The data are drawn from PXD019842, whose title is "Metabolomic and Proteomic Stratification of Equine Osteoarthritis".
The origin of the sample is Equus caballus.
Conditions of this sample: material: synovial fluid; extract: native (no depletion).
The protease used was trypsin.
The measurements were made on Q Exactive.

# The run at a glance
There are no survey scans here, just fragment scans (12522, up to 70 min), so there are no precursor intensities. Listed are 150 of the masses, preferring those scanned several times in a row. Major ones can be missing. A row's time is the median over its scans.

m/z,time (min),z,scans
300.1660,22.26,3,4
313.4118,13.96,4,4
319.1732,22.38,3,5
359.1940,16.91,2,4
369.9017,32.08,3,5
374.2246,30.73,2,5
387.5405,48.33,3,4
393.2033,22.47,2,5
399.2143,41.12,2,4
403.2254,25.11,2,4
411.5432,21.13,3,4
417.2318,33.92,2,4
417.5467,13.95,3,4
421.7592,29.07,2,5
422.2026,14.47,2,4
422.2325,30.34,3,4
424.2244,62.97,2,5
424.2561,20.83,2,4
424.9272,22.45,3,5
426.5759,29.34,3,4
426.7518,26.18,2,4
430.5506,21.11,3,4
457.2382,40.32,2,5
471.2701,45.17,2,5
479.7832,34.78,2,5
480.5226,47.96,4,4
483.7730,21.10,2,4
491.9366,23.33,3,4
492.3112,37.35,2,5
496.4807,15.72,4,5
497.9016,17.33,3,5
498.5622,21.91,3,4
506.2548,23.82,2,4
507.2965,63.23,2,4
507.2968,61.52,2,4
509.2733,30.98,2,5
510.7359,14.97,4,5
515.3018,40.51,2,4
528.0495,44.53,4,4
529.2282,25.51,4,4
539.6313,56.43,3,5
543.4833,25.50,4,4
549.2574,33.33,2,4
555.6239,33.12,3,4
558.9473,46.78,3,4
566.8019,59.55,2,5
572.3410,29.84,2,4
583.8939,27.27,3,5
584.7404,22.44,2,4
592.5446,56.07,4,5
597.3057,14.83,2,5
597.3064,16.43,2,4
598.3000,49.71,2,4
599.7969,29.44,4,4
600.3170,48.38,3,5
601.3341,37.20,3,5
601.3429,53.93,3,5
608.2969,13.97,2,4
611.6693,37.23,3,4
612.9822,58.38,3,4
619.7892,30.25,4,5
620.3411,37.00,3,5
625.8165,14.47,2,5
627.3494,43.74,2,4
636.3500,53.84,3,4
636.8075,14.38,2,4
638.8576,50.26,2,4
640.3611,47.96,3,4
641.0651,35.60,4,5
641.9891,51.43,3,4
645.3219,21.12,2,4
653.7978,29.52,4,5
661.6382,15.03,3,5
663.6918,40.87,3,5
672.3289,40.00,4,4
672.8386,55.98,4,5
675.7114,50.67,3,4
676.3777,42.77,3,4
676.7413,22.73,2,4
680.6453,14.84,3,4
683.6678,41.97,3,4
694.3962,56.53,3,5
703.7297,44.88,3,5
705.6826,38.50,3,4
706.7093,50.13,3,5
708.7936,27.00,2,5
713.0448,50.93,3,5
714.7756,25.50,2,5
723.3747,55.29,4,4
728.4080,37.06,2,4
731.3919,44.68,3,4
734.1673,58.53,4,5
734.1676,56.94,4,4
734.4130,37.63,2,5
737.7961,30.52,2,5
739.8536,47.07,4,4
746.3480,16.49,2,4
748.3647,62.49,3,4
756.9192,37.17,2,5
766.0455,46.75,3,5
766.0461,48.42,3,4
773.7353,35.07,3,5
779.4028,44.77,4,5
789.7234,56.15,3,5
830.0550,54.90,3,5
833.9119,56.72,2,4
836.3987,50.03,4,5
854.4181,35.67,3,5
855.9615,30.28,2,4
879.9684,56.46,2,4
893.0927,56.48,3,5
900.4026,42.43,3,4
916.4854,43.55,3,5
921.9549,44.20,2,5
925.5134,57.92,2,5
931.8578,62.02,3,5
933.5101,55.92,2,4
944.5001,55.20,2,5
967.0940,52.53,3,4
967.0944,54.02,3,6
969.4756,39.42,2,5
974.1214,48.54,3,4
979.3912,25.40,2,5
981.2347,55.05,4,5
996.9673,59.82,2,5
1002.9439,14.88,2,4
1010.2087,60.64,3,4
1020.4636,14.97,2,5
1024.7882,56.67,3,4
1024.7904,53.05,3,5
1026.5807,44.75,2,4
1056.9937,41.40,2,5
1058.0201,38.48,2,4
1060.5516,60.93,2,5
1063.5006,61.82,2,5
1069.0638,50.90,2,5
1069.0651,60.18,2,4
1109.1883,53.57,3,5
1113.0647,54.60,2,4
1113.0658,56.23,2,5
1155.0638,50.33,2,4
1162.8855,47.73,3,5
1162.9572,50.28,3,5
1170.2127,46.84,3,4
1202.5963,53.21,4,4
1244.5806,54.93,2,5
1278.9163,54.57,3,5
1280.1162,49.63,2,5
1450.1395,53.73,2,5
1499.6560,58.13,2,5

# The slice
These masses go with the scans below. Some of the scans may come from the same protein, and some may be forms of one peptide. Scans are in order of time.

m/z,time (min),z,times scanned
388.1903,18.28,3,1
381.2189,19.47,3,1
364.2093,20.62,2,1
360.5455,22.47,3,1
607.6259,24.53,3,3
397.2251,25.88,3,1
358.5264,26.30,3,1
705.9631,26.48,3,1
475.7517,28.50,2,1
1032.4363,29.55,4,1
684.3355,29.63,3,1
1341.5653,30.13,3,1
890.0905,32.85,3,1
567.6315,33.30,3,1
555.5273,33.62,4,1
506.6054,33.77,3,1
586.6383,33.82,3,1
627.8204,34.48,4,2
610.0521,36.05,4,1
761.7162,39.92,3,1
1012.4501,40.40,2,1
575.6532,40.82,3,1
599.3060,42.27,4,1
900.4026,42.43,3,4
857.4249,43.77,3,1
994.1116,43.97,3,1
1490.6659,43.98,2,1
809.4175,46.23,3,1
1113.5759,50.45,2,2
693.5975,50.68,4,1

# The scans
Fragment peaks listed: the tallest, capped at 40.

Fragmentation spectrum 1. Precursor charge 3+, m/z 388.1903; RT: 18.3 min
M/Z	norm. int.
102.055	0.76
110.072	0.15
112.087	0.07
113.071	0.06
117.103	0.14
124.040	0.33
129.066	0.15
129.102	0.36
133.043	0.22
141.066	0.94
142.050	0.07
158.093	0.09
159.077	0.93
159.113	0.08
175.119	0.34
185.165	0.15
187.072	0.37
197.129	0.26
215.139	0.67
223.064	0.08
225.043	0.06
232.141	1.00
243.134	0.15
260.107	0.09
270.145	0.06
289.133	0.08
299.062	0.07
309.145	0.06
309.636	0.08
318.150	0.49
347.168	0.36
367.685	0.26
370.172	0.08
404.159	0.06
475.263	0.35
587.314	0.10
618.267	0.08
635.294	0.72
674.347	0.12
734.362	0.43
Candidate sequences:
1) GEEIVC(cam)KDGR (high)
From: Complement factor H (CFH, F7E3H8)
Peak labels:
- 102.06: imm E
- 112.09: imm R-NH3
- 133.04: imm C(cam)
- 158.09: y1-NH3+
- 159.08: a2+
- 175.12: y1+
- 187.07: b2+
- 215.14: internal-EI-CO
- 232.14: y2+
- 243.13: internal-EI
- 260.11: internal-VC(cam)
- 289.13: internal-C(cam)K
- 309.15: y5-H2O++
- 309.64: y5-NH3++
- 318.15: y5++
- 347.17: y3+
- 367.69: y6++
- 404.16: internal-C(cam)KD
- 475.26: y4+
- 618.27: y5-NH3+
- 635.29: y5+
- 734.36: y6+

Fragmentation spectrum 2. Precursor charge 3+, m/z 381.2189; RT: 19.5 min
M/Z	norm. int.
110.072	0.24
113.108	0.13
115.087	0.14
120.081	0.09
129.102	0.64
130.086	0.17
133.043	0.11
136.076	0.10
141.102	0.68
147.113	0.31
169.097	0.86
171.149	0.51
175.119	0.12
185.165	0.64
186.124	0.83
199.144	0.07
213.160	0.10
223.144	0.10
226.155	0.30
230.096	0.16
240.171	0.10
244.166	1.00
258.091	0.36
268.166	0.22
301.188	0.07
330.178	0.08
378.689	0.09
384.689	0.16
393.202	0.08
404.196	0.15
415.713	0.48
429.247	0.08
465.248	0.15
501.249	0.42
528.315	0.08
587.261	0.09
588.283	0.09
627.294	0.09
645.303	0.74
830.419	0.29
Candidate sequences:
1) IVVK(cam)GSPC(cam)PK (fairly high)
From: Immunoglobulin heavy constant mu (IGHM, H9GZQ9)
Peak labels:
- 129.10: y1-H2O+
- 130.09: y1-NH3+
- 133.04: imm C(cam)
- 147.11: y1+
- 171.15: internal-VV-CO
- 185.17: a2+
- 199.14: internal-VV
- 213.16: b2+
- 226.16: y2-H2O+
- 230.10: internal-PC(cam)-CO
- 240.17: b4-H2O++
- 244.17: y2+
- 258.09: internal-PC(cam)
- 330.18: internal-K(cam)GS
- 404.20: y3+
- 415.71: y7++
- 429.25: internal-VK(cam)GS
- 465.25: y8++
- 501.25: y4+
- 588.28: y5+
- 627.29: y6-H2O+
- 645.30: y6+
- 830.42: y7+

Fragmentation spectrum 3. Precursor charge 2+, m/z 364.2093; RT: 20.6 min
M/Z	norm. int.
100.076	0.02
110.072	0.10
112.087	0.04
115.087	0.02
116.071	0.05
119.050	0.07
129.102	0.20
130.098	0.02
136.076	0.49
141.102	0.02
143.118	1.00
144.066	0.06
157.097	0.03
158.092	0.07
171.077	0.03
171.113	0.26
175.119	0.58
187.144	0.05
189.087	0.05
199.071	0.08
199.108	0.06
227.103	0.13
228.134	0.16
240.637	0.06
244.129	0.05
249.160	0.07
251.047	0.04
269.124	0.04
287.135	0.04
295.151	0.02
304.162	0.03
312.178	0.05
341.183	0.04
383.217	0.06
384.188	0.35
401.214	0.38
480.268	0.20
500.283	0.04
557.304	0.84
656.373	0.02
Candidate sequences:
1) AVGVPER (low)
2) AVGVEPR (very low)
The peaks leave doubt about the order of one residue pair.
Peak labels, taking the likeliest candidate:
- 112.09: imm R-NH3
- 129.10: internal-VG-CO
- 143.12: a2+
- 157.10: internal-VG
- 158.09: y1-NH3+
- 171.11: b2+
- 175.12: y1+
- 199.11: internal-PE-CO
- 227.10: internal-PE
- 228.13: b3+
- 287.14: y2-NH3+
- 304.16: y2+
- 384.19: y3-NH3+
- 401.21: y3+
- 500.28: y4+
- 557.30: y5+
- 656.37: y6+

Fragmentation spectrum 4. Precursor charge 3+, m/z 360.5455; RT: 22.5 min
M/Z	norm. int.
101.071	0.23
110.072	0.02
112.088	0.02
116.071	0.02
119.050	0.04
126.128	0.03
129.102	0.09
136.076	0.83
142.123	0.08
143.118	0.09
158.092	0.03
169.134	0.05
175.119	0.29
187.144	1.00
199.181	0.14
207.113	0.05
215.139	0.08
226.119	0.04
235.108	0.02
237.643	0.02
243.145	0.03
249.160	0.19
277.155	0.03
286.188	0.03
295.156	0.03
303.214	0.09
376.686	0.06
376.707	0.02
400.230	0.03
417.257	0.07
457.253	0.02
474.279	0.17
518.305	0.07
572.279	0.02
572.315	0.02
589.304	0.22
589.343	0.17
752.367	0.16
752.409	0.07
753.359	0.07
Candidate sequences:
1) TLIYATNKR (high)
From: a variant or close relative of Immmunoglobulin lambda light chain variable region (IGL, A0A0A1E981)
Peak labels:
- 112.09: imm R-NH3
- 136.08: imm Y
- 158.09: y1-NH3+
- 175.12: y1+
- 187.14: a2+
- 207.11: internal-YA-CO
- 215.14: b2+
- 235.11: internal-YA
- 243.15: internal-NK
- 249.16: internal-IY-CO
- 277.16: internal-IY
- 286.19: y2-NH3+
- 303.21: y2+
- 376.71: y6++
- 400.23: y3-NH3+
- 417.26: y3+
- 518.31: y4+
- 572.32: y5-NH3+
- 589.34: y5+
- 752.41: y6+

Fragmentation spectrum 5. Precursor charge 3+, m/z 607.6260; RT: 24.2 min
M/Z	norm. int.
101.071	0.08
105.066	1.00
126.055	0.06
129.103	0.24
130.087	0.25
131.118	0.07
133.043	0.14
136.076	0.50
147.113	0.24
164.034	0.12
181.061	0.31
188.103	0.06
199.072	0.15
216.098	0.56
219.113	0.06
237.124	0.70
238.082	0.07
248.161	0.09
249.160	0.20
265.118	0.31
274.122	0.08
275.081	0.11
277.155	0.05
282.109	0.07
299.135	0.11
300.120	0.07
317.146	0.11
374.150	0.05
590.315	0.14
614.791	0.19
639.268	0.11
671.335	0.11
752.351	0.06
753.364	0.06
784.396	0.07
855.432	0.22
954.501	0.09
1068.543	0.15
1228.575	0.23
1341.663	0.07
Candidate sequences:
1) SQDTPSQNLEKLDMSK (very low)
2) SQSEPSEQDGVLDLSTK with an M+1 precursor (very low)
The fragments do not clearly separate these candidates.
From: AT-hook containing transcription factor 1 (AHCTF1, A0A9L0TNI0), if the peptide is right
Peak labels, taking the likeliest candidate:
- 101.07: imm Q
- 129.10: y1-H2O+
- 130.09: y1-NH3+
- 147.11: y1+
- 188.10: a2+
- 199.07: b2-NH3+
- 216.10: b2+
- 614.79: b11++
- 671.34: b12++
- 1228.58: b11+
- 1341.66: b12+

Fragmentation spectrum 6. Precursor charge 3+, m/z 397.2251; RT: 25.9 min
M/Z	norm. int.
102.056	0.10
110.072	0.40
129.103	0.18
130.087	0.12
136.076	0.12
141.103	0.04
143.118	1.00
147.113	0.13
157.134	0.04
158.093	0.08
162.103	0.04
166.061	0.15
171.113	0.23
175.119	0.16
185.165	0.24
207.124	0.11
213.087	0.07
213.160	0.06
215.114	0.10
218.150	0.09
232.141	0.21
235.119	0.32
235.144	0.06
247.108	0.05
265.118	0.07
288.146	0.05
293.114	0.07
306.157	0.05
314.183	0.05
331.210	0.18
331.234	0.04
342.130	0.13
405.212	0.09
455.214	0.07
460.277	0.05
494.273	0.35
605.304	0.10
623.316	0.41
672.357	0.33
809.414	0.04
Candidate sequences:
1) VLAPHPDELAK (high)
From: Immunoglobulin heavy constant mu (IGHM, H9GZQ9)
Peak labels:
- 102.06: imm E
- 110.07: imm H
- 129.10: y1-H2O+
- 130.09: y1-NH3+
- 147.11: y1+
- 185.17: a2+
- 213.16: b2+
- 218.15: y2+
- 306.16: internal-APH
- 331.23: y3+
- 342.13: internal-PDE
- 405.21: y7++
- 455.21: internal-PDEL
- 460.28: y4+
- 672.36: y6+
- 809.41: y7+

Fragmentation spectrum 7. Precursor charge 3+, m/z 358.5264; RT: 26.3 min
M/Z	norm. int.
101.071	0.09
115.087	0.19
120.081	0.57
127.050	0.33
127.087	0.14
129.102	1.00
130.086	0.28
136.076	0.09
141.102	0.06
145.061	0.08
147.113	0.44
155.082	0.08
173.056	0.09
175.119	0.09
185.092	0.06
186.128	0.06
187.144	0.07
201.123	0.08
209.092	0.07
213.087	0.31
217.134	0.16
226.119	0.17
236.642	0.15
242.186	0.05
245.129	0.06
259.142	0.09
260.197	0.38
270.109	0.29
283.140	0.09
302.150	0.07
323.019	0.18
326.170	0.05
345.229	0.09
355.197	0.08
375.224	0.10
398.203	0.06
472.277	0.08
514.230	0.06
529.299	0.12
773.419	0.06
Candidate sequences:
1) GDKPFGPDLK (high)
From: Serpin family F member 2 (SERPINF2, A0A9L0TER8)
Peak labels:
- 120.08: imm F
- 129.10: y1-H2O+
- 130.09: y1-NH3+
- 145.06: a2+
- 147.11: y1+
- 173.06: b2+
- 236.64: y4++
- 242.19: y2-H2O+
- 260.20: y2+
- 270.11: internal-GPD
- 283.14: b3-H2O+
- 302.15: internal-PFG
- 326.17: internal-PDL
- 375.22: y3+
- 398.20: b4+
- 472.28: y4+
- 514.23: internal-PFGPD
- 529.30: y5+
- 773.42: y7+

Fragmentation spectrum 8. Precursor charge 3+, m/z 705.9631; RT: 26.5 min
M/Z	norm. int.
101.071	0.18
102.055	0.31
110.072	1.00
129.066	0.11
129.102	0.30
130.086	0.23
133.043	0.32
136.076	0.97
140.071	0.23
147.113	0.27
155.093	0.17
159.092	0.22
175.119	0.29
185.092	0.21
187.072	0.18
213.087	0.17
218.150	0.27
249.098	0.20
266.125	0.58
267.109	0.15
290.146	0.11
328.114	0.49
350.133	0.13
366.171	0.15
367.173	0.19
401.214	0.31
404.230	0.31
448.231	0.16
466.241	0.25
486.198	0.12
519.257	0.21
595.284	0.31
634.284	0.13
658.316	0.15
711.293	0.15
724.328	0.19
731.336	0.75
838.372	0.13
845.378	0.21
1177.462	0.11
Candidate sequences:
1) HQTVEQ(deam)NTDGC(cam)NPDDWAK (fairly high)
2) HQTVEQN(deam)TDGC(cam)NPDDWAK (very low)
The site of the modification is ambiguous.
From: a variant or close relative of Serotransferrin (TF, P27425)
Peak labels, taking the likeliest candidate:
- 101.07: imm Q
- 102.06: imm E
- 110.07: imm H
- 129.10: y1-H2O+
- 130.09: y1-NH3+
- 133.04: imm C(cam)
- 147.11: y1+
- 159.09: imm W
- 185.09: internal-PD-CO
- 213.09: internal-PD
- 218.15: y2+
- 249.10: b2-NH3+
- 266.13: b2+
- 328.11: internal-PDD
- 366.17: y6++
- 367.17: b3+
- 404.23: y3+
- 448.23: b4-H2O+
- 466.24: b4+
- 519.26: y4+
- 595.28: b5+
- 634.28: y5+
- 724.33: b6+
- 731.34: y6+
- 838.37: b7+
- 845.38: y7+
- 1177.46: y10+

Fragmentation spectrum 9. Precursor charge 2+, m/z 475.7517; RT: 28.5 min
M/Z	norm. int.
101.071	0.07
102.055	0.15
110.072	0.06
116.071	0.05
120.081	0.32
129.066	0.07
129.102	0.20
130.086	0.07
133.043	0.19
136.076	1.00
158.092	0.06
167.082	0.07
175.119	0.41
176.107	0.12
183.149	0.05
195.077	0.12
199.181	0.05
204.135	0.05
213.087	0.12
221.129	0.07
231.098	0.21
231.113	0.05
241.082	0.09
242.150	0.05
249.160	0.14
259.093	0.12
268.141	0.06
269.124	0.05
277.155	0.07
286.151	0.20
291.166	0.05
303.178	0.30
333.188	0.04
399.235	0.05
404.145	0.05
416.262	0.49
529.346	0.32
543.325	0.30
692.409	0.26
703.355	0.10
Candidate sequences:
1) EEYLIQR (high)
From: Complement factor H (CFH, F7E3H8)
Peak labels:
- 101.07: imm Q
- 102.06: a1+
- 136.08: imm Y
- 158.09: y1-NH3+
- 175.12: y1+
- 231.10: a2+
- 241.08: b2-H2O+
- 242.15: internal-IQ
- 249.16: internal-YL-CO
- 259.09: b2+
- 277.16: internal-YL
- 286.15: y2-NH3+
- 303.18: y2+
- 399.24: y3-NH3+
- 404.15: b3-H2O+
- 416.26: y3+
- 529.35: y4+
- 692.41: y5+

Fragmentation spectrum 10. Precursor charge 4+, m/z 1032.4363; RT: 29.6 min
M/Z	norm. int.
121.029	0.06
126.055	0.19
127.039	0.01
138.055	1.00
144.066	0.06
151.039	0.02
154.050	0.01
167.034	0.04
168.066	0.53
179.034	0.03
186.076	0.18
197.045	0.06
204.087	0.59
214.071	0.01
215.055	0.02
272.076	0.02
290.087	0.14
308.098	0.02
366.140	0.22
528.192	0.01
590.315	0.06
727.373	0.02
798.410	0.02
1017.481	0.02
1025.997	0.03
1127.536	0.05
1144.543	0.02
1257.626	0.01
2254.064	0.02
Candidate sequences:
1) SSLN(HexNAc4Hex4NeuGc2)QTYIC(cam)SVAHPASSTK with an M+1 precursor (fairly high)
From: Immunoglobulin heavy constant mu (IGHM, H9GZQ9)
Peak labels:
- 138.06: HexNAc fragment
- 144.07: HexNAc fragment
- 168.07: HexNAc-2H2O
- 186.08: HexNAc-H2O
- 204.09: HexNAc
- 290.09: NeuGc-H2O
- 308.10: NeuGc
- 366.14: HexHexNAc
- 528.19: Hex2HexNAc
- 590.32: y6+
- 727.37: y7+
- 798.41: y8+
- 1026.00: Y0++
- 1144.54: y11+
- 1257.63: y12+
- 2254.06: Y1+

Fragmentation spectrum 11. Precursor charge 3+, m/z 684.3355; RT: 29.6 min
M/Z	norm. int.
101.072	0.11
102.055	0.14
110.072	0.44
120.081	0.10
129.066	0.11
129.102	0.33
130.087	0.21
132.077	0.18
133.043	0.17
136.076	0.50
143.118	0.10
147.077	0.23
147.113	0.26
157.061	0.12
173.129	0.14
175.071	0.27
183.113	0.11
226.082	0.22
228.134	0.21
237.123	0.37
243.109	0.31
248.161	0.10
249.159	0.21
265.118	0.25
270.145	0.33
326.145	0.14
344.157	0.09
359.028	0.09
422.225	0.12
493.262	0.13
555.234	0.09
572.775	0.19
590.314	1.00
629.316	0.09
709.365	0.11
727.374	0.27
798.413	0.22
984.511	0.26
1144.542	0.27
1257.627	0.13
Candidate sequences:
1) SSLNQTYIC(cam)SVAHPASSTK (high)
From: Immunoglobulin heavy constant mu (IGHM, H9GZQ9)
Peak labels:
- 101.07: imm Q
- 110.07: imm H
- 129.10: y1-H2O+
- 130.09: y1-NH3+
- 133.04: imm C(cam)
- 136.08: imm Y
- 147.08: a2+
- 147.11: y1+
- 157.06: b2-H2O+
- 175.07: b2+
- 228.13: internal-LN
- 237.12: internal-TY-CO
- 243.11: internal-NQ
- 248.16: y2+
- 265.12: internal-TY
- 270.15: b3-H2O+
- 326.15: internal-NQT-H2O
- 344.16: internal-NQT
- 422.23: y4+
- 493.26: y5+
- 572.78: y11++
- 590.31: y6+
- 629.32: y12++
- 709.37: y7-H2O+
- 727.37: y7+
- 798.41: y8+
- 984.51: y10+
- 1144.54: y11+
- 1257.63: y12+

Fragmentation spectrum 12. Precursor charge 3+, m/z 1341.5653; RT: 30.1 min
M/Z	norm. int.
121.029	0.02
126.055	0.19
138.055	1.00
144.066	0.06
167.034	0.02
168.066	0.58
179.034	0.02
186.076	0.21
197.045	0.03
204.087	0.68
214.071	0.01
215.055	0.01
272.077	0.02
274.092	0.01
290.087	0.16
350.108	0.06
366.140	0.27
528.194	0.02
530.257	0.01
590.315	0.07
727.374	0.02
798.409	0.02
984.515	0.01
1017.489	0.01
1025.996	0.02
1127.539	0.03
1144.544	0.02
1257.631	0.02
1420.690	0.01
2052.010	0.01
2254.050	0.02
Candidate sequences:
1) SSLNQTYIC(cam)SVAHPASSTK with an N-glycan of about 1972 Da, composition not settled (fairly high)
From: Immunoglobulin heavy constant mu (IGHM, H9GZQ9)
Peak labels:
- 138.06: HexNAc fragment
- 144.07: HexNAc fragment
- 168.07: HexNAc-2H2O
- 186.08: HexNAc-H2O
- 204.09: HexNAc
- 366.14: HexHexNAc
- 528.19: Hex2HexNAc
- 530.26: b5+
- 590.32: y6+
- 727.37: y7+
- 798.41: y8+
- 984.52: y10+
- 1026.00: Y0++
- 1127.54: Y1++
- 1144.54: y11+
- 1257.63: y12+
- 1420.69: y13+
- 2254.05: Y1+

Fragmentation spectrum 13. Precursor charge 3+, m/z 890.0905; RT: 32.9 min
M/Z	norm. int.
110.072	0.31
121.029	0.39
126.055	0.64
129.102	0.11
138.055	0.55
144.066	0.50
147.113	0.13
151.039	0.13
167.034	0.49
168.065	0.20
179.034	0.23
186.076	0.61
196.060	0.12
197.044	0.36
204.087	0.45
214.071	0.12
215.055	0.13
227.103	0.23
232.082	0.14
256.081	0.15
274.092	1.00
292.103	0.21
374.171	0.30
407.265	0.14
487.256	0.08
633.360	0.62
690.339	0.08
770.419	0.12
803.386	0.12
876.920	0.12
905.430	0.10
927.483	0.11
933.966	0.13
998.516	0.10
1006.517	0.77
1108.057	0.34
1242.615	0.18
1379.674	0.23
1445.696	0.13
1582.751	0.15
Candidate sequences:
1) ASPTRPSSMVVEHPEFLK plus O-linked sugar of composition HexNAc1Hex1NeuAc1 (+656.228 Da), site not determined (fairly high)
From: Gelsolin (GSN, A0A9L0TSS0)
Peak labels:
- 110.07: imm H
- 129.10: y1-H2O+
- 138.06: HexNAc fragment
- 144.07: HexNAc fragment
- 147.11: y1+
- 168.07: HexNAc-2H2O
- 186.08: HexNAc-H2O
- 204.09: HexNAc
- 227.10: internal-PE
- 274.09: NeuAc-H2O
- 292.10: NeuAc
- 374.17: internal-PEF
- 407.27: y3+
- 487.26: internal-PEFL
- 633.36: y5+
- 690.34: b13++
- 770.42: y6+
- 803.39: b15++
- 876.92: b16++
- 927.48: y16++
- 1006.52: Y0++
- 1108.06: Y1++
- 1242.62: b12+
- 1379.67: b13+

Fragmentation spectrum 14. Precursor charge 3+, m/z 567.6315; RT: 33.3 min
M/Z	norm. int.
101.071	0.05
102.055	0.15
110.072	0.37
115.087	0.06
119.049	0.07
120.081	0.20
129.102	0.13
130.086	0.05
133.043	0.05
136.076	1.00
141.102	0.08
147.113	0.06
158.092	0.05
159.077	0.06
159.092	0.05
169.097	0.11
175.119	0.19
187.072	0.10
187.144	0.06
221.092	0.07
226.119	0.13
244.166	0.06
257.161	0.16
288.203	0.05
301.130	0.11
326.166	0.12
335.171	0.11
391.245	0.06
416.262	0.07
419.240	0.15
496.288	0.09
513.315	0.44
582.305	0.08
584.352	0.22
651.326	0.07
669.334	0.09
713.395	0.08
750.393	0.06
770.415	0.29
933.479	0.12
Candidate sequences:
1) PAIHYSVYGEAPQIR (fairly high)
Peak labels:
- 101.07: imm Q
- 102.06: imm E
- 110.07: imm H
- 136.08: imm Y
- 141.10: a2+
- 158.09: y1-NH3+
- 159.08: internal-GE-CO
- 169.10: b2+
- 175.12: y1+
- 187.07: internal-GE
- 221.09: internal-YG
- 226.12: internal-PQ
- 257.16: y4++
- 288.20: y2+
- 301.13: internal-HY
- 326.17: b6-H2O++
- 335.17: b6++
- 391.25: a4+
- 416.26: y3+
- 419.24: b4+
- 496.29: y4-NH3+
- 513.32: y4+
- 582.31: b5+
- 584.35: y5+
- 651.33: b6-H2O+
- 669.33: b6+
- 713.40: y6+
- 750.39: b7-H2O+
- 770.42: y7+
- 933.48: y8+

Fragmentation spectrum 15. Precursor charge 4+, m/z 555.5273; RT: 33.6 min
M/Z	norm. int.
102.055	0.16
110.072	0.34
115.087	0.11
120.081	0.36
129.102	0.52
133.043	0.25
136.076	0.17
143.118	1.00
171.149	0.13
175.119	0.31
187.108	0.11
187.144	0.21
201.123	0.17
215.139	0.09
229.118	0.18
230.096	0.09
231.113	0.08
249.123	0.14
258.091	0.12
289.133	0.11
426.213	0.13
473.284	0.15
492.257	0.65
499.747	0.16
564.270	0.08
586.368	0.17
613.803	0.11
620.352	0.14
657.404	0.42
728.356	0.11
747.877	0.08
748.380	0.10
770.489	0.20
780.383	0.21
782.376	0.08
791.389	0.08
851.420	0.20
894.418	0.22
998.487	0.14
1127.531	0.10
Candidate sequences:
1) KLYSETGDVVEFAC(cam)KPGYR (high)
From: Complement factor H (CFH, F7E3H8)
Peak labels:
- 102.06: imm E
- 120.08: imm F
- 133.04: imm C(cam)
- 136.08: imm Y
- 175.12: y1+
- 426.21: y7++
- 492.26: y4+
- 499.75: y8++
- 564.27: y9++
- 613.80: y10++
- 620.35: y5+
- 780.38: y6+
- 851.42: y7+
- 894.42: b8+
- 998.49: y8+
- 1127.53: y9+

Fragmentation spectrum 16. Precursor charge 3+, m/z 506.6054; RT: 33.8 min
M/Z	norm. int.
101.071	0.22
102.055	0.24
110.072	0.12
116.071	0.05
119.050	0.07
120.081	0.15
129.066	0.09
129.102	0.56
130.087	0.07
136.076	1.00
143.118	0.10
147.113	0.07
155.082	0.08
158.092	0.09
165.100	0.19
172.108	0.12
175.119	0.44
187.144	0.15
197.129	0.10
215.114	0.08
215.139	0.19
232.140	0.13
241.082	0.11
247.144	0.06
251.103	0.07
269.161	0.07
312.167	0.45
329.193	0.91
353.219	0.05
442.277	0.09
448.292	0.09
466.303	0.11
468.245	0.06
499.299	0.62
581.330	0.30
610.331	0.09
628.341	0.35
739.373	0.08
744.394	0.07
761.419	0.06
Candidate sequences:
1) ELKLDYQEGLPGR (high)
From: Inter-alpha-trypsin inhibitor heavy chain 4 (ITIH4, A0A3Q2H3F6)
Peak labels:
- 101.07: imm Q
- 102.06: a1+
- 136.08: imm Y
- 155.08: internal-PG
- 158.09: y1-NH3+
- 165.10: y3++
- 175.12: y1+
- 215.11: y2-NH3+
- 215.14: a2+
- 232.14: y2+
- 312.17: y3-NH3+
- 329.19: y3+
- 353.22: b3-H2O+
- 442.28: y4+
- 466.30: b4-H2O+
- 499.30: y5+
- 581.33: b5-H2O+
- 610.33: y6-H2O+
- 628.34: y6+
- 739.37: y7-NH3+
- 744.39: b6-H2O+

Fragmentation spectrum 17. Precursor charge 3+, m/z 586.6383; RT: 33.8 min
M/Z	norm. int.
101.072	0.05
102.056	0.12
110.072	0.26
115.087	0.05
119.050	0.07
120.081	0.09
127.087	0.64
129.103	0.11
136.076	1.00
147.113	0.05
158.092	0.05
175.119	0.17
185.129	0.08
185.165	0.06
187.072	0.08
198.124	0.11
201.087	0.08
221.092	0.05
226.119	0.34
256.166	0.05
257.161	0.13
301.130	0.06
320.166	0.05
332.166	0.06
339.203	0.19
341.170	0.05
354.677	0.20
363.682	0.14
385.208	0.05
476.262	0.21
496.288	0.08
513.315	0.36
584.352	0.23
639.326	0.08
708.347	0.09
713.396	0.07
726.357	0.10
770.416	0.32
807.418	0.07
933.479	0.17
Candidate sequences:
1) (cam)-GPGWALSLRC(cam)SRGAGR (very low)
From: Acidic leucine-rich nuclear phosphoprotein 32 family member (ANP32A, A0A3Q2LJD3), if the peptide is right
Peak labels:
- 158.09: y1-NH3+
- 175.12: y1+
- 639.33: b6+
- 708.35: b7-H2O+
- 726.36: b7+

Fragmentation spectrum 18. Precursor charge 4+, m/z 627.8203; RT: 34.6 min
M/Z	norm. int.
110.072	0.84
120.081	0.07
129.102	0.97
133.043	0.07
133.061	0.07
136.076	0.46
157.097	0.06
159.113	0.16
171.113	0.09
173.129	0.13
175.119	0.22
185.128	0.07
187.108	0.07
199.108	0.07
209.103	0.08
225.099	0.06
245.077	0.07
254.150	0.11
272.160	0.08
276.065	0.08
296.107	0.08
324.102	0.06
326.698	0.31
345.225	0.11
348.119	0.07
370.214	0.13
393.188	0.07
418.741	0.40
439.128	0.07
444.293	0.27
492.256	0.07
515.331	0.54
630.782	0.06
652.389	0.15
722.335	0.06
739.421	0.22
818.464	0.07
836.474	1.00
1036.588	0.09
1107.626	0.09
Candidate sequences:
1) KSVDEYKDC(cam)YLASIPSHAVVAR (fairly high)
From: Serotransferrin (TF, P27425)
Peak labels:
- 110.07: imm H
- 133.04: imm C(cam)
- 136.08: imm Y
- 159.11: internal-SV-CO
- 171.11: internal-AV
- 175.12: y1+
- 185.13: internal-LA
- 187.11: internal-SV
- 199.11: b2-NH3+
- 209.10: internal-HA
- 225.10: internal-SH
- 245.08: internal-DE
- 254.15: internal-LAS-H2O
- 272.16: internal-LAS
- 276.07: internal-DC(cam)
- 296.11: internal-C(cam)Y-CO
- 324.10: internal-C(cam)Y
- 326.70: y6++
- 345.23: y3+
- 370.21: y7++
- 393.19: internal-PSHA
- 418.74: y8++
- 439.13: internal-DC(cam)Y
- 444.29: y4+
- 492.26: internal-PSHAV
- 515.33: y5+
- 652.39: y6+
- 722.34: b6+
- 739.42: y7+
- 818.46: y8-H2O+
- 836.47: y8+
- 1036.59: y10+
- 1107.63: y11+

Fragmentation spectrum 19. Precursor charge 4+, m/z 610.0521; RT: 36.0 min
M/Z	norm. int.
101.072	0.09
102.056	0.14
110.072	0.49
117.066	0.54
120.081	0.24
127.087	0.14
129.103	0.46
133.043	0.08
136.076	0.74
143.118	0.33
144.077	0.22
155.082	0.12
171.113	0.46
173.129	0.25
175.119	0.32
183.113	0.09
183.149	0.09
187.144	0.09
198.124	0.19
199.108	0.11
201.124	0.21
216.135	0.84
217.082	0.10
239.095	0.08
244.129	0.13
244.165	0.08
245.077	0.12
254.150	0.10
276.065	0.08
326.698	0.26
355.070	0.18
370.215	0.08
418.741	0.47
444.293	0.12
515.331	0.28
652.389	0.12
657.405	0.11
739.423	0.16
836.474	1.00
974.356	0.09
Candidate sequences:
1) (cam)-SVDEYKDC(cam)YLASIPSHAVVAR (very low)
From: Serotransferrin (TF, P27425), if the peptide is right
Peak labels:
- 102.06: imm E
- 110.07: imm H
- 117.07: a1+
- 133.04: imm C(cam)
- 136.08: imm Y
- 143.12: internal-AV-CO
- 171.11: internal-AV
- 173.13: internal-SI-CO
- 175.12: y1+
- 183.11: internal-SI-H2O
- 201.12: internal-SI
- 216.14: a2+
- 217.08: internal-DE-CO
- 244.13: b2+
- 245.08: internal-DE
- 276.07: internal-DC(cam)
- 326.70: y6++
- 370.22: y7++
- 418.74: y8++
- 444.29: y4+
- 515.33: y5+
- 652.39: y6+
- 739.42: y7+
- 836.47: y8+

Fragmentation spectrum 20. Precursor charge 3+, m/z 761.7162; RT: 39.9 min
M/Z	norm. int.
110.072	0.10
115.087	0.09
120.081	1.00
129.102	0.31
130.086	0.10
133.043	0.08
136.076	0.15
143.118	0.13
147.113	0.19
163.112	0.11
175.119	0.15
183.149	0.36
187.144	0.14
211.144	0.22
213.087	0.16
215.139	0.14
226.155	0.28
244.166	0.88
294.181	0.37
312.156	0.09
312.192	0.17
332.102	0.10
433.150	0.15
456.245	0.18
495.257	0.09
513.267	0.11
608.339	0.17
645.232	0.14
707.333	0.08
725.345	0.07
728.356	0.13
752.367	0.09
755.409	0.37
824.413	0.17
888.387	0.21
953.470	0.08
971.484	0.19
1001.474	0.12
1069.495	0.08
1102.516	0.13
Candidate sequences:
1) ESPKAPDVFPLTIC(cam)GNTPDPK (high)
From: Immunoglobulin heavy constant mu (IGHM, H9GZQ9)
Peak labels:
- 120.08: imm F
- 129.10: y1-H2O+
- 130.09: y1-NH3+
- 133.04: imm C(cam)
- 147.11: y1+
- 183.15: internal-PL-CO
- 187.14: internal-LT-CO
- 211.14: internal-PL
- 213.09: internal-PD
- 215.14: internal-LT
- 226.16: y2-H2O+
- 244.17: y2+
- 294.18: internal-PLT-H2O
- 312.16: internal-PDV
- 312.19: internal-PLT
- 332.10: internal-C(cam)GN
- 433.15: internal-C(cam)GNT
- 456.25: y4+
- 495.26: b5-H2O+
- 513.27: b5+
- 608.34: internal-PKAPDV
- 707.33: b7-H2O+
- 725.35: b7+
- 728.36: y7+
- 824.41: b8+
- 888.39: y8+
- 953.47: b9-H2O+
- 971.48: b9+
- 1001.47: y9+
- 1102.52: y10+

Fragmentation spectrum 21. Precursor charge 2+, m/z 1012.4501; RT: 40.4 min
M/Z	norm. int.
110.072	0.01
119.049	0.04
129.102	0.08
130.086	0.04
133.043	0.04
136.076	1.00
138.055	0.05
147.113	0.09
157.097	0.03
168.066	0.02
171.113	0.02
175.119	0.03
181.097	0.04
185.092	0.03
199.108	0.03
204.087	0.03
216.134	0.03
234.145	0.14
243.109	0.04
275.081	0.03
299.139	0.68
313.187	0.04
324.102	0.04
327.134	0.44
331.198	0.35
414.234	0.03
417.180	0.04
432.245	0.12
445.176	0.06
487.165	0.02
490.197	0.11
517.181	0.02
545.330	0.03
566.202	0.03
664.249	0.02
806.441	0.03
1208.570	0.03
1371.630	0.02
Candidate sequences:
1) YYYYYC(cam)NQNFLTPSK (high)
From: Complement factor H (CFH, F7E3H8)
Peak labels:
- 129.10: y1-H2O+
- 130.09: y1-NH3+
- 133.04: imm C(cam)
- 136.08: imm Y
- 147.11: y1+
- 157.10: internal-PS-CO
- 171.11: internal-TP-CO
- 181.10: internal-TP-H2O
- 185.09: internal-PS
- 199.11: internal-TP
- 216.13: y2-H2O+
- 234.15: y2+
- 243.11: internal-NQ
- 275.08: internal-C(cam)N
- 299.14: a2+
- 313.19: y3-H2O+
- 324.10: internal-YC(cam)
- 327.13: b2+
- 331.20: y3+
- 414.23: y4-H2O+
- 432.25: y4+
- 487.17: internal-YYC(cam)
- 490.20: b3+
- 517.18: internal-C(cam)NQN
- 545.33: y5+
- 566.20: internal-YC(cam)NQ
- 806.44: y7+
- 1208.57: y10+
- 1371.63: y11+

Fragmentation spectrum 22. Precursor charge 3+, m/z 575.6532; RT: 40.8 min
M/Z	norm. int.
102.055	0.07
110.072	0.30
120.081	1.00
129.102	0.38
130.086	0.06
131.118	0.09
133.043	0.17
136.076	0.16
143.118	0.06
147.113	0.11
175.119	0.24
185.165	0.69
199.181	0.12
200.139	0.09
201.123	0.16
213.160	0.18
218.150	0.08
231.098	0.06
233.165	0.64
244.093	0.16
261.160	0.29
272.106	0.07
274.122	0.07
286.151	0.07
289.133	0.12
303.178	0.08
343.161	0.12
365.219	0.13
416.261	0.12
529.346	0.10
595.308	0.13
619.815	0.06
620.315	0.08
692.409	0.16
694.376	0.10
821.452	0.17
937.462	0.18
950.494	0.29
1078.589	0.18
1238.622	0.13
Relative to scan 9, this peptide measures about 774.45 Da heavier. Recurring here: scan 9's y1+, y2+, y3+, y4+ and y5+.
Candidate sequences:
1) IFILC(cam)KEEYLIQR (high)
From: Complement factor H (CFH, F7E3H8)
Peak labels:
- 102.06: imm E
- 120.08: imm F
- 133.04: imm C(cam)
- 136.08: imm Y
- 175.12: y1+
- 233.17: a2+
- 261.16: b2+
- 274.12: internal-LC(cam)
- 286.15: y2-NH3+
- 289.13: internal-C(cam)K
- 303.18: y2+
- 416.26: y3+
- 529.35: y4+
- 619.82: y9++
- 620.32: y9++ isotope
- 692.41: y5+
- 821.45: y6+
- 950.49: y7+
- 1078.59: y8+
- 1238.62: y9+

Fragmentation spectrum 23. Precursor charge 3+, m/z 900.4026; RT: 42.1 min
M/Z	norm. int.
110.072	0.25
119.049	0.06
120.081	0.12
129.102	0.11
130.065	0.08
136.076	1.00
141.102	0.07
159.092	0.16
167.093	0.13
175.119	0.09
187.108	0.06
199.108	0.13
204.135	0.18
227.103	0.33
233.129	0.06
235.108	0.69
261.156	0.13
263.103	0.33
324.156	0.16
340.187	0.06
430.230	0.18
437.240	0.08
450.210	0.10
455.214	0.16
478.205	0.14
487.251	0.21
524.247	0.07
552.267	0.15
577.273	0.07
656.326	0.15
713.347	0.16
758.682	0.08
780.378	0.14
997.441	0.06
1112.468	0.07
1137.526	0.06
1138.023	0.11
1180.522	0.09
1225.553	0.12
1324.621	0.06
Candidate sequences:
1) DFYPPEIDVEWQSNEH(cam)PEPEGK (very low)
2) DFYPPEIDVEWQSNEHPEPEGK(cam) (very low)
3) DFYPPEIDVEWQSNEHPEPE(cam)GK (very low)
4) DFYPPEIDVEWQSNEHPE(cam)PEGK (very low)
The site of the modification is ambiguous.
From: Immunoglobulin heavy constant mu (IGHM, H9GZQ9), if the peptide is right
Peak labels, taking the likeliest candidate:
- 110.07: imm H
- 120.08: imm F
- 129.10: y1-H2O+
- 136.08: imm Y
- 159.09: imm W
- 167.09: y3++
- 187.11: y2-NH3+
- 199.11: internal-PE-CO
- 204.14: y2+
- 227.10: internal-PE
- 235.11: a2+
- 263.10: b2+
- 324.16: internal-PPE
- 340.19: internal-PEI
- 430.23: y4+
- 437.24: internal-PPEI
- 455.21: internal-PEID
- 552.27: internal-PPEID
- 656.33: y6+
- 758.68: y19+++
- 1137.53: y19++
- 1138.02: y19++ isotope
- 1180.52: y10+

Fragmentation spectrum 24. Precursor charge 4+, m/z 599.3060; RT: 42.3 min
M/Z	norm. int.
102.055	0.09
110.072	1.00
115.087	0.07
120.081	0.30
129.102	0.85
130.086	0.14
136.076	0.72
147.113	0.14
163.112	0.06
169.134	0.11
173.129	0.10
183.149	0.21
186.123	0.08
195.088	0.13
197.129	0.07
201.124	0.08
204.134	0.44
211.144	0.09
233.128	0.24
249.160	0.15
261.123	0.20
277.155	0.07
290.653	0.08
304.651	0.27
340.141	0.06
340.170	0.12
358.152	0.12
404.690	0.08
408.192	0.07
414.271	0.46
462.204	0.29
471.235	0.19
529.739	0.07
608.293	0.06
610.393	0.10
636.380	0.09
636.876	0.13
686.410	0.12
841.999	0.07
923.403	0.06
Candidate sequences:
1) HGYLHAEDYYKPYFPVPIGK (high)
From: Complement factor H (CFH, F7E3H8)
Peak labels:
- 102.06: imm E
- 110.07: imm H
- 120.08: imm F
- 129.10: y1-H2O+
- 130.09: y1-NH3+
- 136.08: imm Y
- 147.11: y1+
- 169.13: internal-PV-CO
- 183.15: internal-PI-CO
- 186.12: y2-H2O+
- 195.09: b2+
- 197.13: internal-PV
- 204.13: y2+
- 211.14: internal-PI
- 233.13: internal-PY-CO
- 249.16: internal-YL-CO
- 261.12: internal-PY
- 277.16: internal-YL
- 304.65: b5++
- 340.14: b3-H2O+
- 340.17: b6++
- 358.15: b3+
- 404.69: b7++
- 408.19: internal-PYF
- 414.27: y4+
- 462.20: b8++
- 471.24: b4+
- 608.29: b5+
- 610.39: y6+
- 923.40: b8+

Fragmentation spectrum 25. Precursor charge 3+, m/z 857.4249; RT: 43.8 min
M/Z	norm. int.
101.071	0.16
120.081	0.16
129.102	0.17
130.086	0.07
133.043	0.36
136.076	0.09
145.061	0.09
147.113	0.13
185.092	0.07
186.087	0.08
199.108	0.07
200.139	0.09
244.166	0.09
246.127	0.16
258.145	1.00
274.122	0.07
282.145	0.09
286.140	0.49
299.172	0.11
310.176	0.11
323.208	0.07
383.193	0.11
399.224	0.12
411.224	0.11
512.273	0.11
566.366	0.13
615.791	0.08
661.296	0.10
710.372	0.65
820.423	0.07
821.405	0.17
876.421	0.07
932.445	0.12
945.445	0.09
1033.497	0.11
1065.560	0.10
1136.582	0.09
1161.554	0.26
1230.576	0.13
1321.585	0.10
Candidate sequences:
1) (cam)-DLLFRDDTQC(cam)LANLQPTTTYK (medium)
2) D(cam)LLFRDDTQC(cam)LANLQPTTTYK (very low)
The site of the modification is ambiguous.
From: Serotransferrin (TF, P27425), if the peptide is right
Peak labels, taking the likeliest candidate:
- 101.07: imm Q
- 120.08: imm F
- 129.10: y1-H2O+
- 130.09: y1-NH3+
- 133.04: imm C(cam)
- 136.08: imm Y
- 145.06: a1+
- 147.11: y1+
- 186.09: internal-AN
- 199.11: internal-PT
- 246.13: internal-C(cam)L-CO
- 258.15: a2+
- 274.12: internal-C(cam)L
- 286.14: b2+
- 299.17: internal-LAN
- 310.18: y2+
- 399.22: b3+
- 411.22: y3+
- 512.27: y4+
- 661.30: b10++
- 710.37: y6+
- 820.42: y7-H2O+
- 821.41: y7-NH3+
- 932.45: b7+
- 1033.50: b8+
- 1065.56: y9+
- 1161.55: b9+
- 1321.59: b10+

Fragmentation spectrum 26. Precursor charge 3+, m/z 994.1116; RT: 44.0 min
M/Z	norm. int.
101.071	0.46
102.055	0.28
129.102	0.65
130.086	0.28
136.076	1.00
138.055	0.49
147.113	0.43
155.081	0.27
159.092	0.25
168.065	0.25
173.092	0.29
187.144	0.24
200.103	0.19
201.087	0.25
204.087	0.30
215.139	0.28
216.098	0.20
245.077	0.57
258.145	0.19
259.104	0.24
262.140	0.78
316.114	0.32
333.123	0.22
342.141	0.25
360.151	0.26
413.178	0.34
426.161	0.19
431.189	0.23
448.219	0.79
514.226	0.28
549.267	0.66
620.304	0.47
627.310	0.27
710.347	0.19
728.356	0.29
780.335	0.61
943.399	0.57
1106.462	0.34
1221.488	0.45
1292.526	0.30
Candidate sequences:
1) SGNTATLTITGVQAEDEADYYC(cam)ATWDK (high)
From: a variant or close relative of Immmunoglobulin lambda light chain variable region (IGL, A0A0A1E981)
Peak labels:
- 101.07: imm Q
- 102.06: imm E
- 129.10: y1-H2O+
- 130.09: y1-NH3+
- 136.08: imm Y
- 147.11: y1+
- 155.08: internal-TA-H2O
- 159.09: imm W
- 173.09: internal-TA
- 187.14: internal-TL-CO
- 200.10: internal-QA
- 201.09: internal-AE
- 215.14: internal-TL
- 216.10: y3-NH3++
- 245.08: internal-ED
- 258.15: internal-TGV
- 259.10: b3+
- 262.14: y2+
- 316.11: internal-AED
- 333.12: internal-C(cam)AT
- 342.14: b4-H2O+
- 360.15: b4+
- 413.18: b5-H2O+
- 431.19: b5+
- 448.22: y3+
- 514.23: b6-H2O+
- 549.27: y4+
- 620.30: y5+
- 627.31: b7-H2O+
- 728.36: b8-H2O+
- 780.34: y6+
- 943.40: y7+
- 1106.46: y8+
- 1221.49: y9+
- 1292.53: y10+

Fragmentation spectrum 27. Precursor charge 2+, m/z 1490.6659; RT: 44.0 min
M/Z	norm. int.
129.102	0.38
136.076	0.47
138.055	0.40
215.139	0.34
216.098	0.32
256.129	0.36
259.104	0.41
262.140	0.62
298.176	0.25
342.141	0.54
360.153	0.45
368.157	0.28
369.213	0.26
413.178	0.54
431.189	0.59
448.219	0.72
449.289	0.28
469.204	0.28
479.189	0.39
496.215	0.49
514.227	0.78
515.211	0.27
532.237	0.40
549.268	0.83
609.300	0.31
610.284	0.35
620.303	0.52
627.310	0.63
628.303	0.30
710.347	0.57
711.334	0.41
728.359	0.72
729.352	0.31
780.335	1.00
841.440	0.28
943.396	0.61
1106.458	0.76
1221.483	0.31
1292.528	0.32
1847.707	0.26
The same neutral mass as scan 26, at another charge and at about the same time. Shared peaks include that scan's y3+, y4+, y5+, y6+, y7+, y8+, y9+ and y10+.
Candidate sequences:
1) SGNTATLTITGVQAEDEADYYC(cam)ATWDK (high)
From: a variant or close relative of Immmunoglobulin lambda light chain variable region (IGL, A0A0A1E981)
Peak labels:
- 129.10: y1-H2O+
- 136.08: imm Y
- 215.14: internal-TL
- 216.10: internal-NT
- 259.10: b3+
- 262.14: y2+
- 342.14: b4-H2O+
- 360.15: b4+
- 413.18: b5-H2O+
- 431.19: b5+
- 448.22: y3+
- 514.23: b6-H2O+
- 515.21: b6-NH3+
- 532.24: b6+
- 549.27: y4+
- 620.30: y5+
- 627.31: b7-H2O+
- 728.36: b8-H2O+
- 780.34: y6+
- 841.44: b9-H2O+
- 943.40: y7+
- 1106.46: y8+
- 1221.48: y9+
- 1292.53: y10+
- 1847.71: y15-NH3+

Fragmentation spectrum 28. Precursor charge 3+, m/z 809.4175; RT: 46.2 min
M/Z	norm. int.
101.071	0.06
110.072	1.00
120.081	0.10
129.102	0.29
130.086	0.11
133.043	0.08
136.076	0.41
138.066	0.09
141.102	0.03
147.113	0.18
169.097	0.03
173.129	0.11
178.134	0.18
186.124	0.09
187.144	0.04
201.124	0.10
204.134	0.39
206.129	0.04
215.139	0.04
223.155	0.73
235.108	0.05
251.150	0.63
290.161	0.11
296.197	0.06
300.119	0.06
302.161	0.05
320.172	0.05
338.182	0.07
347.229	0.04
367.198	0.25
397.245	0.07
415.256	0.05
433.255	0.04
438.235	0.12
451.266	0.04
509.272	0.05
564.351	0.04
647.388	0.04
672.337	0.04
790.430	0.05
Candidate sequences:
1) HLSLLTIMSNRLC(cam)SQYAAYGK (high)
From: Vitamin D-binding protein (GC, F6T0P6)
Peak labels:
- 101.07: imm Q
- 110.07: imm H
- 129.10: y1-H2O+
- 130.09: y1-NH3+
- 133.04: imm C(cam)
- 136.08: imm Y
- 147.11: y1+
- 173.13: internal-LS-CO
- 186.12: y2-H2O+
- 187.14: internal-LT-CO
- 201.12: internal-LS
- 204.13: y2+
- 215.14: internal-LT
- 223.16: a2+
- 235.11: internal-YA
- 251.15: b2+
- 320.17: b3-H2O+
- 338.18: b3+
- 367.20: y3+
- 415.26: internal-SLLT
- 433.26: b4-H2O+
- 438.24: y4+
- 451.27: b4+
- 509.27: y5+
- 564.35: b5+
- 647.39: b6-H2O+
- 672.34: y6+

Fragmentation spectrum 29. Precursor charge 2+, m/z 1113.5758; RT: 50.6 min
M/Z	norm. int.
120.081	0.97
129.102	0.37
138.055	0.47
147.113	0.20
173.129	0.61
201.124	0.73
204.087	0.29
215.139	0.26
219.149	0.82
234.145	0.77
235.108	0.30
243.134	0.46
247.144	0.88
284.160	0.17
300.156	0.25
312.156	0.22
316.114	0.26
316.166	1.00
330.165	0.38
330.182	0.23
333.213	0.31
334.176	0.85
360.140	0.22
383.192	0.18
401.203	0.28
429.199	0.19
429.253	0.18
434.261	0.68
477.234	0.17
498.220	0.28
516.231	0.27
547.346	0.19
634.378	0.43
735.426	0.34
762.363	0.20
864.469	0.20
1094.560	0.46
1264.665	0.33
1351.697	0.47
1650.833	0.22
Candidate sequences:
1) VFSLEADLSGITEETSLTVSK (medium)
Peak labels:
- 120.08: imm F
- 129.10: y1-H2O+
- 147.11: y1+
- 173.13: internal-SL-CO
- 201.12: internal-SL
- 215.14: internal-IT
- 219.15: a2+
- 234.15: y2+
- 235.11: internal-FS
- 243.13: internal-LE
- 247.14: b2+
- 300.16: internal-ADL
- 312.16: internal-SLE-H2O
- 316.11: internal-EAD
- 316.17: b3-H2O+
- 330.17: internal-SLE
- 333.21: y3+
- 334.18: b3+
- 360.14: internal-TEE
- 401.20: internal-SLEA
- 429.20: internal-LEAD
- 429.25: b4-H2O+
- 434.26: y4+
- 477.23: internal-FSLE
- 547.35: y5+
- 634.38: y6+
- 735.43: y7+
- 762.36: b7+
- 864.47: y8+
- 1094.56: y10+
- 1264.67: y12+
- 1351.70: y13+
- 1650.83: y16+

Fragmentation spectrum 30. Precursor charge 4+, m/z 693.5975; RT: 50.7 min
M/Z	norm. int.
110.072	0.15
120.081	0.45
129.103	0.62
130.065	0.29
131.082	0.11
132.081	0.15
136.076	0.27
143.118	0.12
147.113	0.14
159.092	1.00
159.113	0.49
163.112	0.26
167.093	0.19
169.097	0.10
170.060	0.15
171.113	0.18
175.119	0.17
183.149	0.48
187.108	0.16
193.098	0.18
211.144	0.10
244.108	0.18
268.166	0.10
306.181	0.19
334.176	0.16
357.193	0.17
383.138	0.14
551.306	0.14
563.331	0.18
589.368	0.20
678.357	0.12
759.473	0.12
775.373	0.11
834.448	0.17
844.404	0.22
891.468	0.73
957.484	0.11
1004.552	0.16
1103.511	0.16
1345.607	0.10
Candidate sequences:
1) SVDGKEDLIWGLLNQAQEH(cam)FGTEK (very low)
2) SVDGKEDLIWGLLNQAQEHFGTE(cam)K (very low)
The site of the modification is ambiguous.
From: Serotransferrin (TF, P27425), if the peptide is right
Peak labels, taking the likeliest candidate:
- 110.07: imm H
- 120.08: imm F
- 129.10: y1-H2O+
- 147.11: y1+
- 159.09: imm W
- 159.11: a2+
- 169.10: b2-H2O+
- 187.11: b2+
- 357.19: internal-IWG
- 775.37: y6+
- 844.40: b8+
- 957.48: b9+
- 1103.51: y9+
- 1345.61: y11+

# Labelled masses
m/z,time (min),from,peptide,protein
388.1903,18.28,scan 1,GEEIVC(cam)KDGR,CFH
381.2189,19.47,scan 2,IVVK(cam)GSPC(cam)PK,IGHM
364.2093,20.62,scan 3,AVGVPER (uncertain),-
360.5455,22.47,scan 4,TLIYATNKR,a variant or close relative of IGL
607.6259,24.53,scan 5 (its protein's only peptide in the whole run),SQDTPSQNLEKLDMSK (only a guess),"AHCTF1, if the peptide is right (rests on one peptide)"
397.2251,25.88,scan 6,VLAPHPDELAK,IGHM
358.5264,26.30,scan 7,GDKPFGPDLK,SERPINF2
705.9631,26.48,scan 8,HQTVEQ(deam)NTDGC(cam)NPDDWAK (site uncertain),a variant or close relative of TF
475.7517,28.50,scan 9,EEYLIQR,CFH
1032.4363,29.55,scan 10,SSLN(HexNAc4Hex4NeuGc2)QTYIC(cam)SVAHPASSTK with an M+1 precursor,IGHM
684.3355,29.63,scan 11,SSLNQTYIC(cam)SVAHPASSTK,IGHM
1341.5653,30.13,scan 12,SSLNQTYIC(cam)SVAHPASSTK plus an N-glycan near 1972 Da; its composition is open,IGHM
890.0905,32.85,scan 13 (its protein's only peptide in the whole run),"ASPTRPSSMVVEHPEFLK and O-linked sugar of composition HexNAc1Hex1NeuAc1 (+656.228 Da), position not fixed by the fragments",GSN (rests on one peptide)
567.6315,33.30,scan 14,PAIHYSVYGEAPQIR,-
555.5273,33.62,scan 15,KLYSETGDVVEFAC(cam)KPGYR,CFH
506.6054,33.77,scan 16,ELKLDYQEGLPGR,ITIH4
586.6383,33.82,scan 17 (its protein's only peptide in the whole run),(cam)-GPGWALSLRC(cam)SRGAGR (only a guess),"ANP32A, if the peptide is right (rests on one peptide)"
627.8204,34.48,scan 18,KSVDEYKDC(cam)YLASIPSHAVVAR,TF
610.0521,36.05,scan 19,(cam)-SVDEYKDC(cam)YLASIPSHAVVAR (only a guess),"TF, if the peptide is right"
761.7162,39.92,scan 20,ESPKAPDVFPLTIC(cam)GNTPDPK,IGHM
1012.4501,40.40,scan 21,YYYYYC(cam)NQNFLTPSK,CFH
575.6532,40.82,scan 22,IFILC(cam)KEEYLIQR,CFH
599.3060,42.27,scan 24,HGYLHAEDYYKPYFPVPIGK,CFH
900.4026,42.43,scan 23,DFYPPEIDVEWQSNEH(cam)PEPEGK (only a guess),"IGHM, if the peptide is right"
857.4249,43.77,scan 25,(cam)-DLLFRDDTQC(cam)LANLQPTTTYK (uncertain),"TF, if the peptide is right"
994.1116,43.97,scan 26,SGNTATLTITGVQAEDEADYYC(cam)ATWDK,a variant or close relative of IGL
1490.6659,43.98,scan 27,SGNTATLTITGVQAEDEADYYC(cam)ATWDK,a variant or close relative of IGL
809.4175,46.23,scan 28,HLSLLTIMSNRLC(cam)SQYAAYGK,Vitamin D-binding protein (F6T0P6)
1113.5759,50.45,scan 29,VFSLEADLSGITEETSLTVSK (uncertain),-
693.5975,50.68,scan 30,SVDGKEDLIWGLLNQAQEH(cam)FGTEK (only a guess),"TF, if the peptide is right"

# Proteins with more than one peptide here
- Scans 1, 9, 15, 21, 22 and 24: 6 peptides of Complement factor H (CFH, F7E3H8). These scans cover residues 340-374, 841-863 and 1143-1161 of its 1192 residues.
- Scans 2, 6, 10, 11, 12 and 20: 4 peptides of Immunoglobulin heavy constant mu (IGHM, H9GZQ9). These scans cover residues 131-151, 203-221, 226-235 and 357-367 of its 525 residues. Scan 23 may belong here too.
- Scans 4, 26 and 27: 2 peptides of Immmunoglobulin lambda light chain variable region (IGL, A0A0A1E981) or of its close relatives.
- Scans 8 and 18: 2 peptides of Serotransferrin (TF, P27425) or of its close relatives. Scans 19, 25 and 30 may belong here too.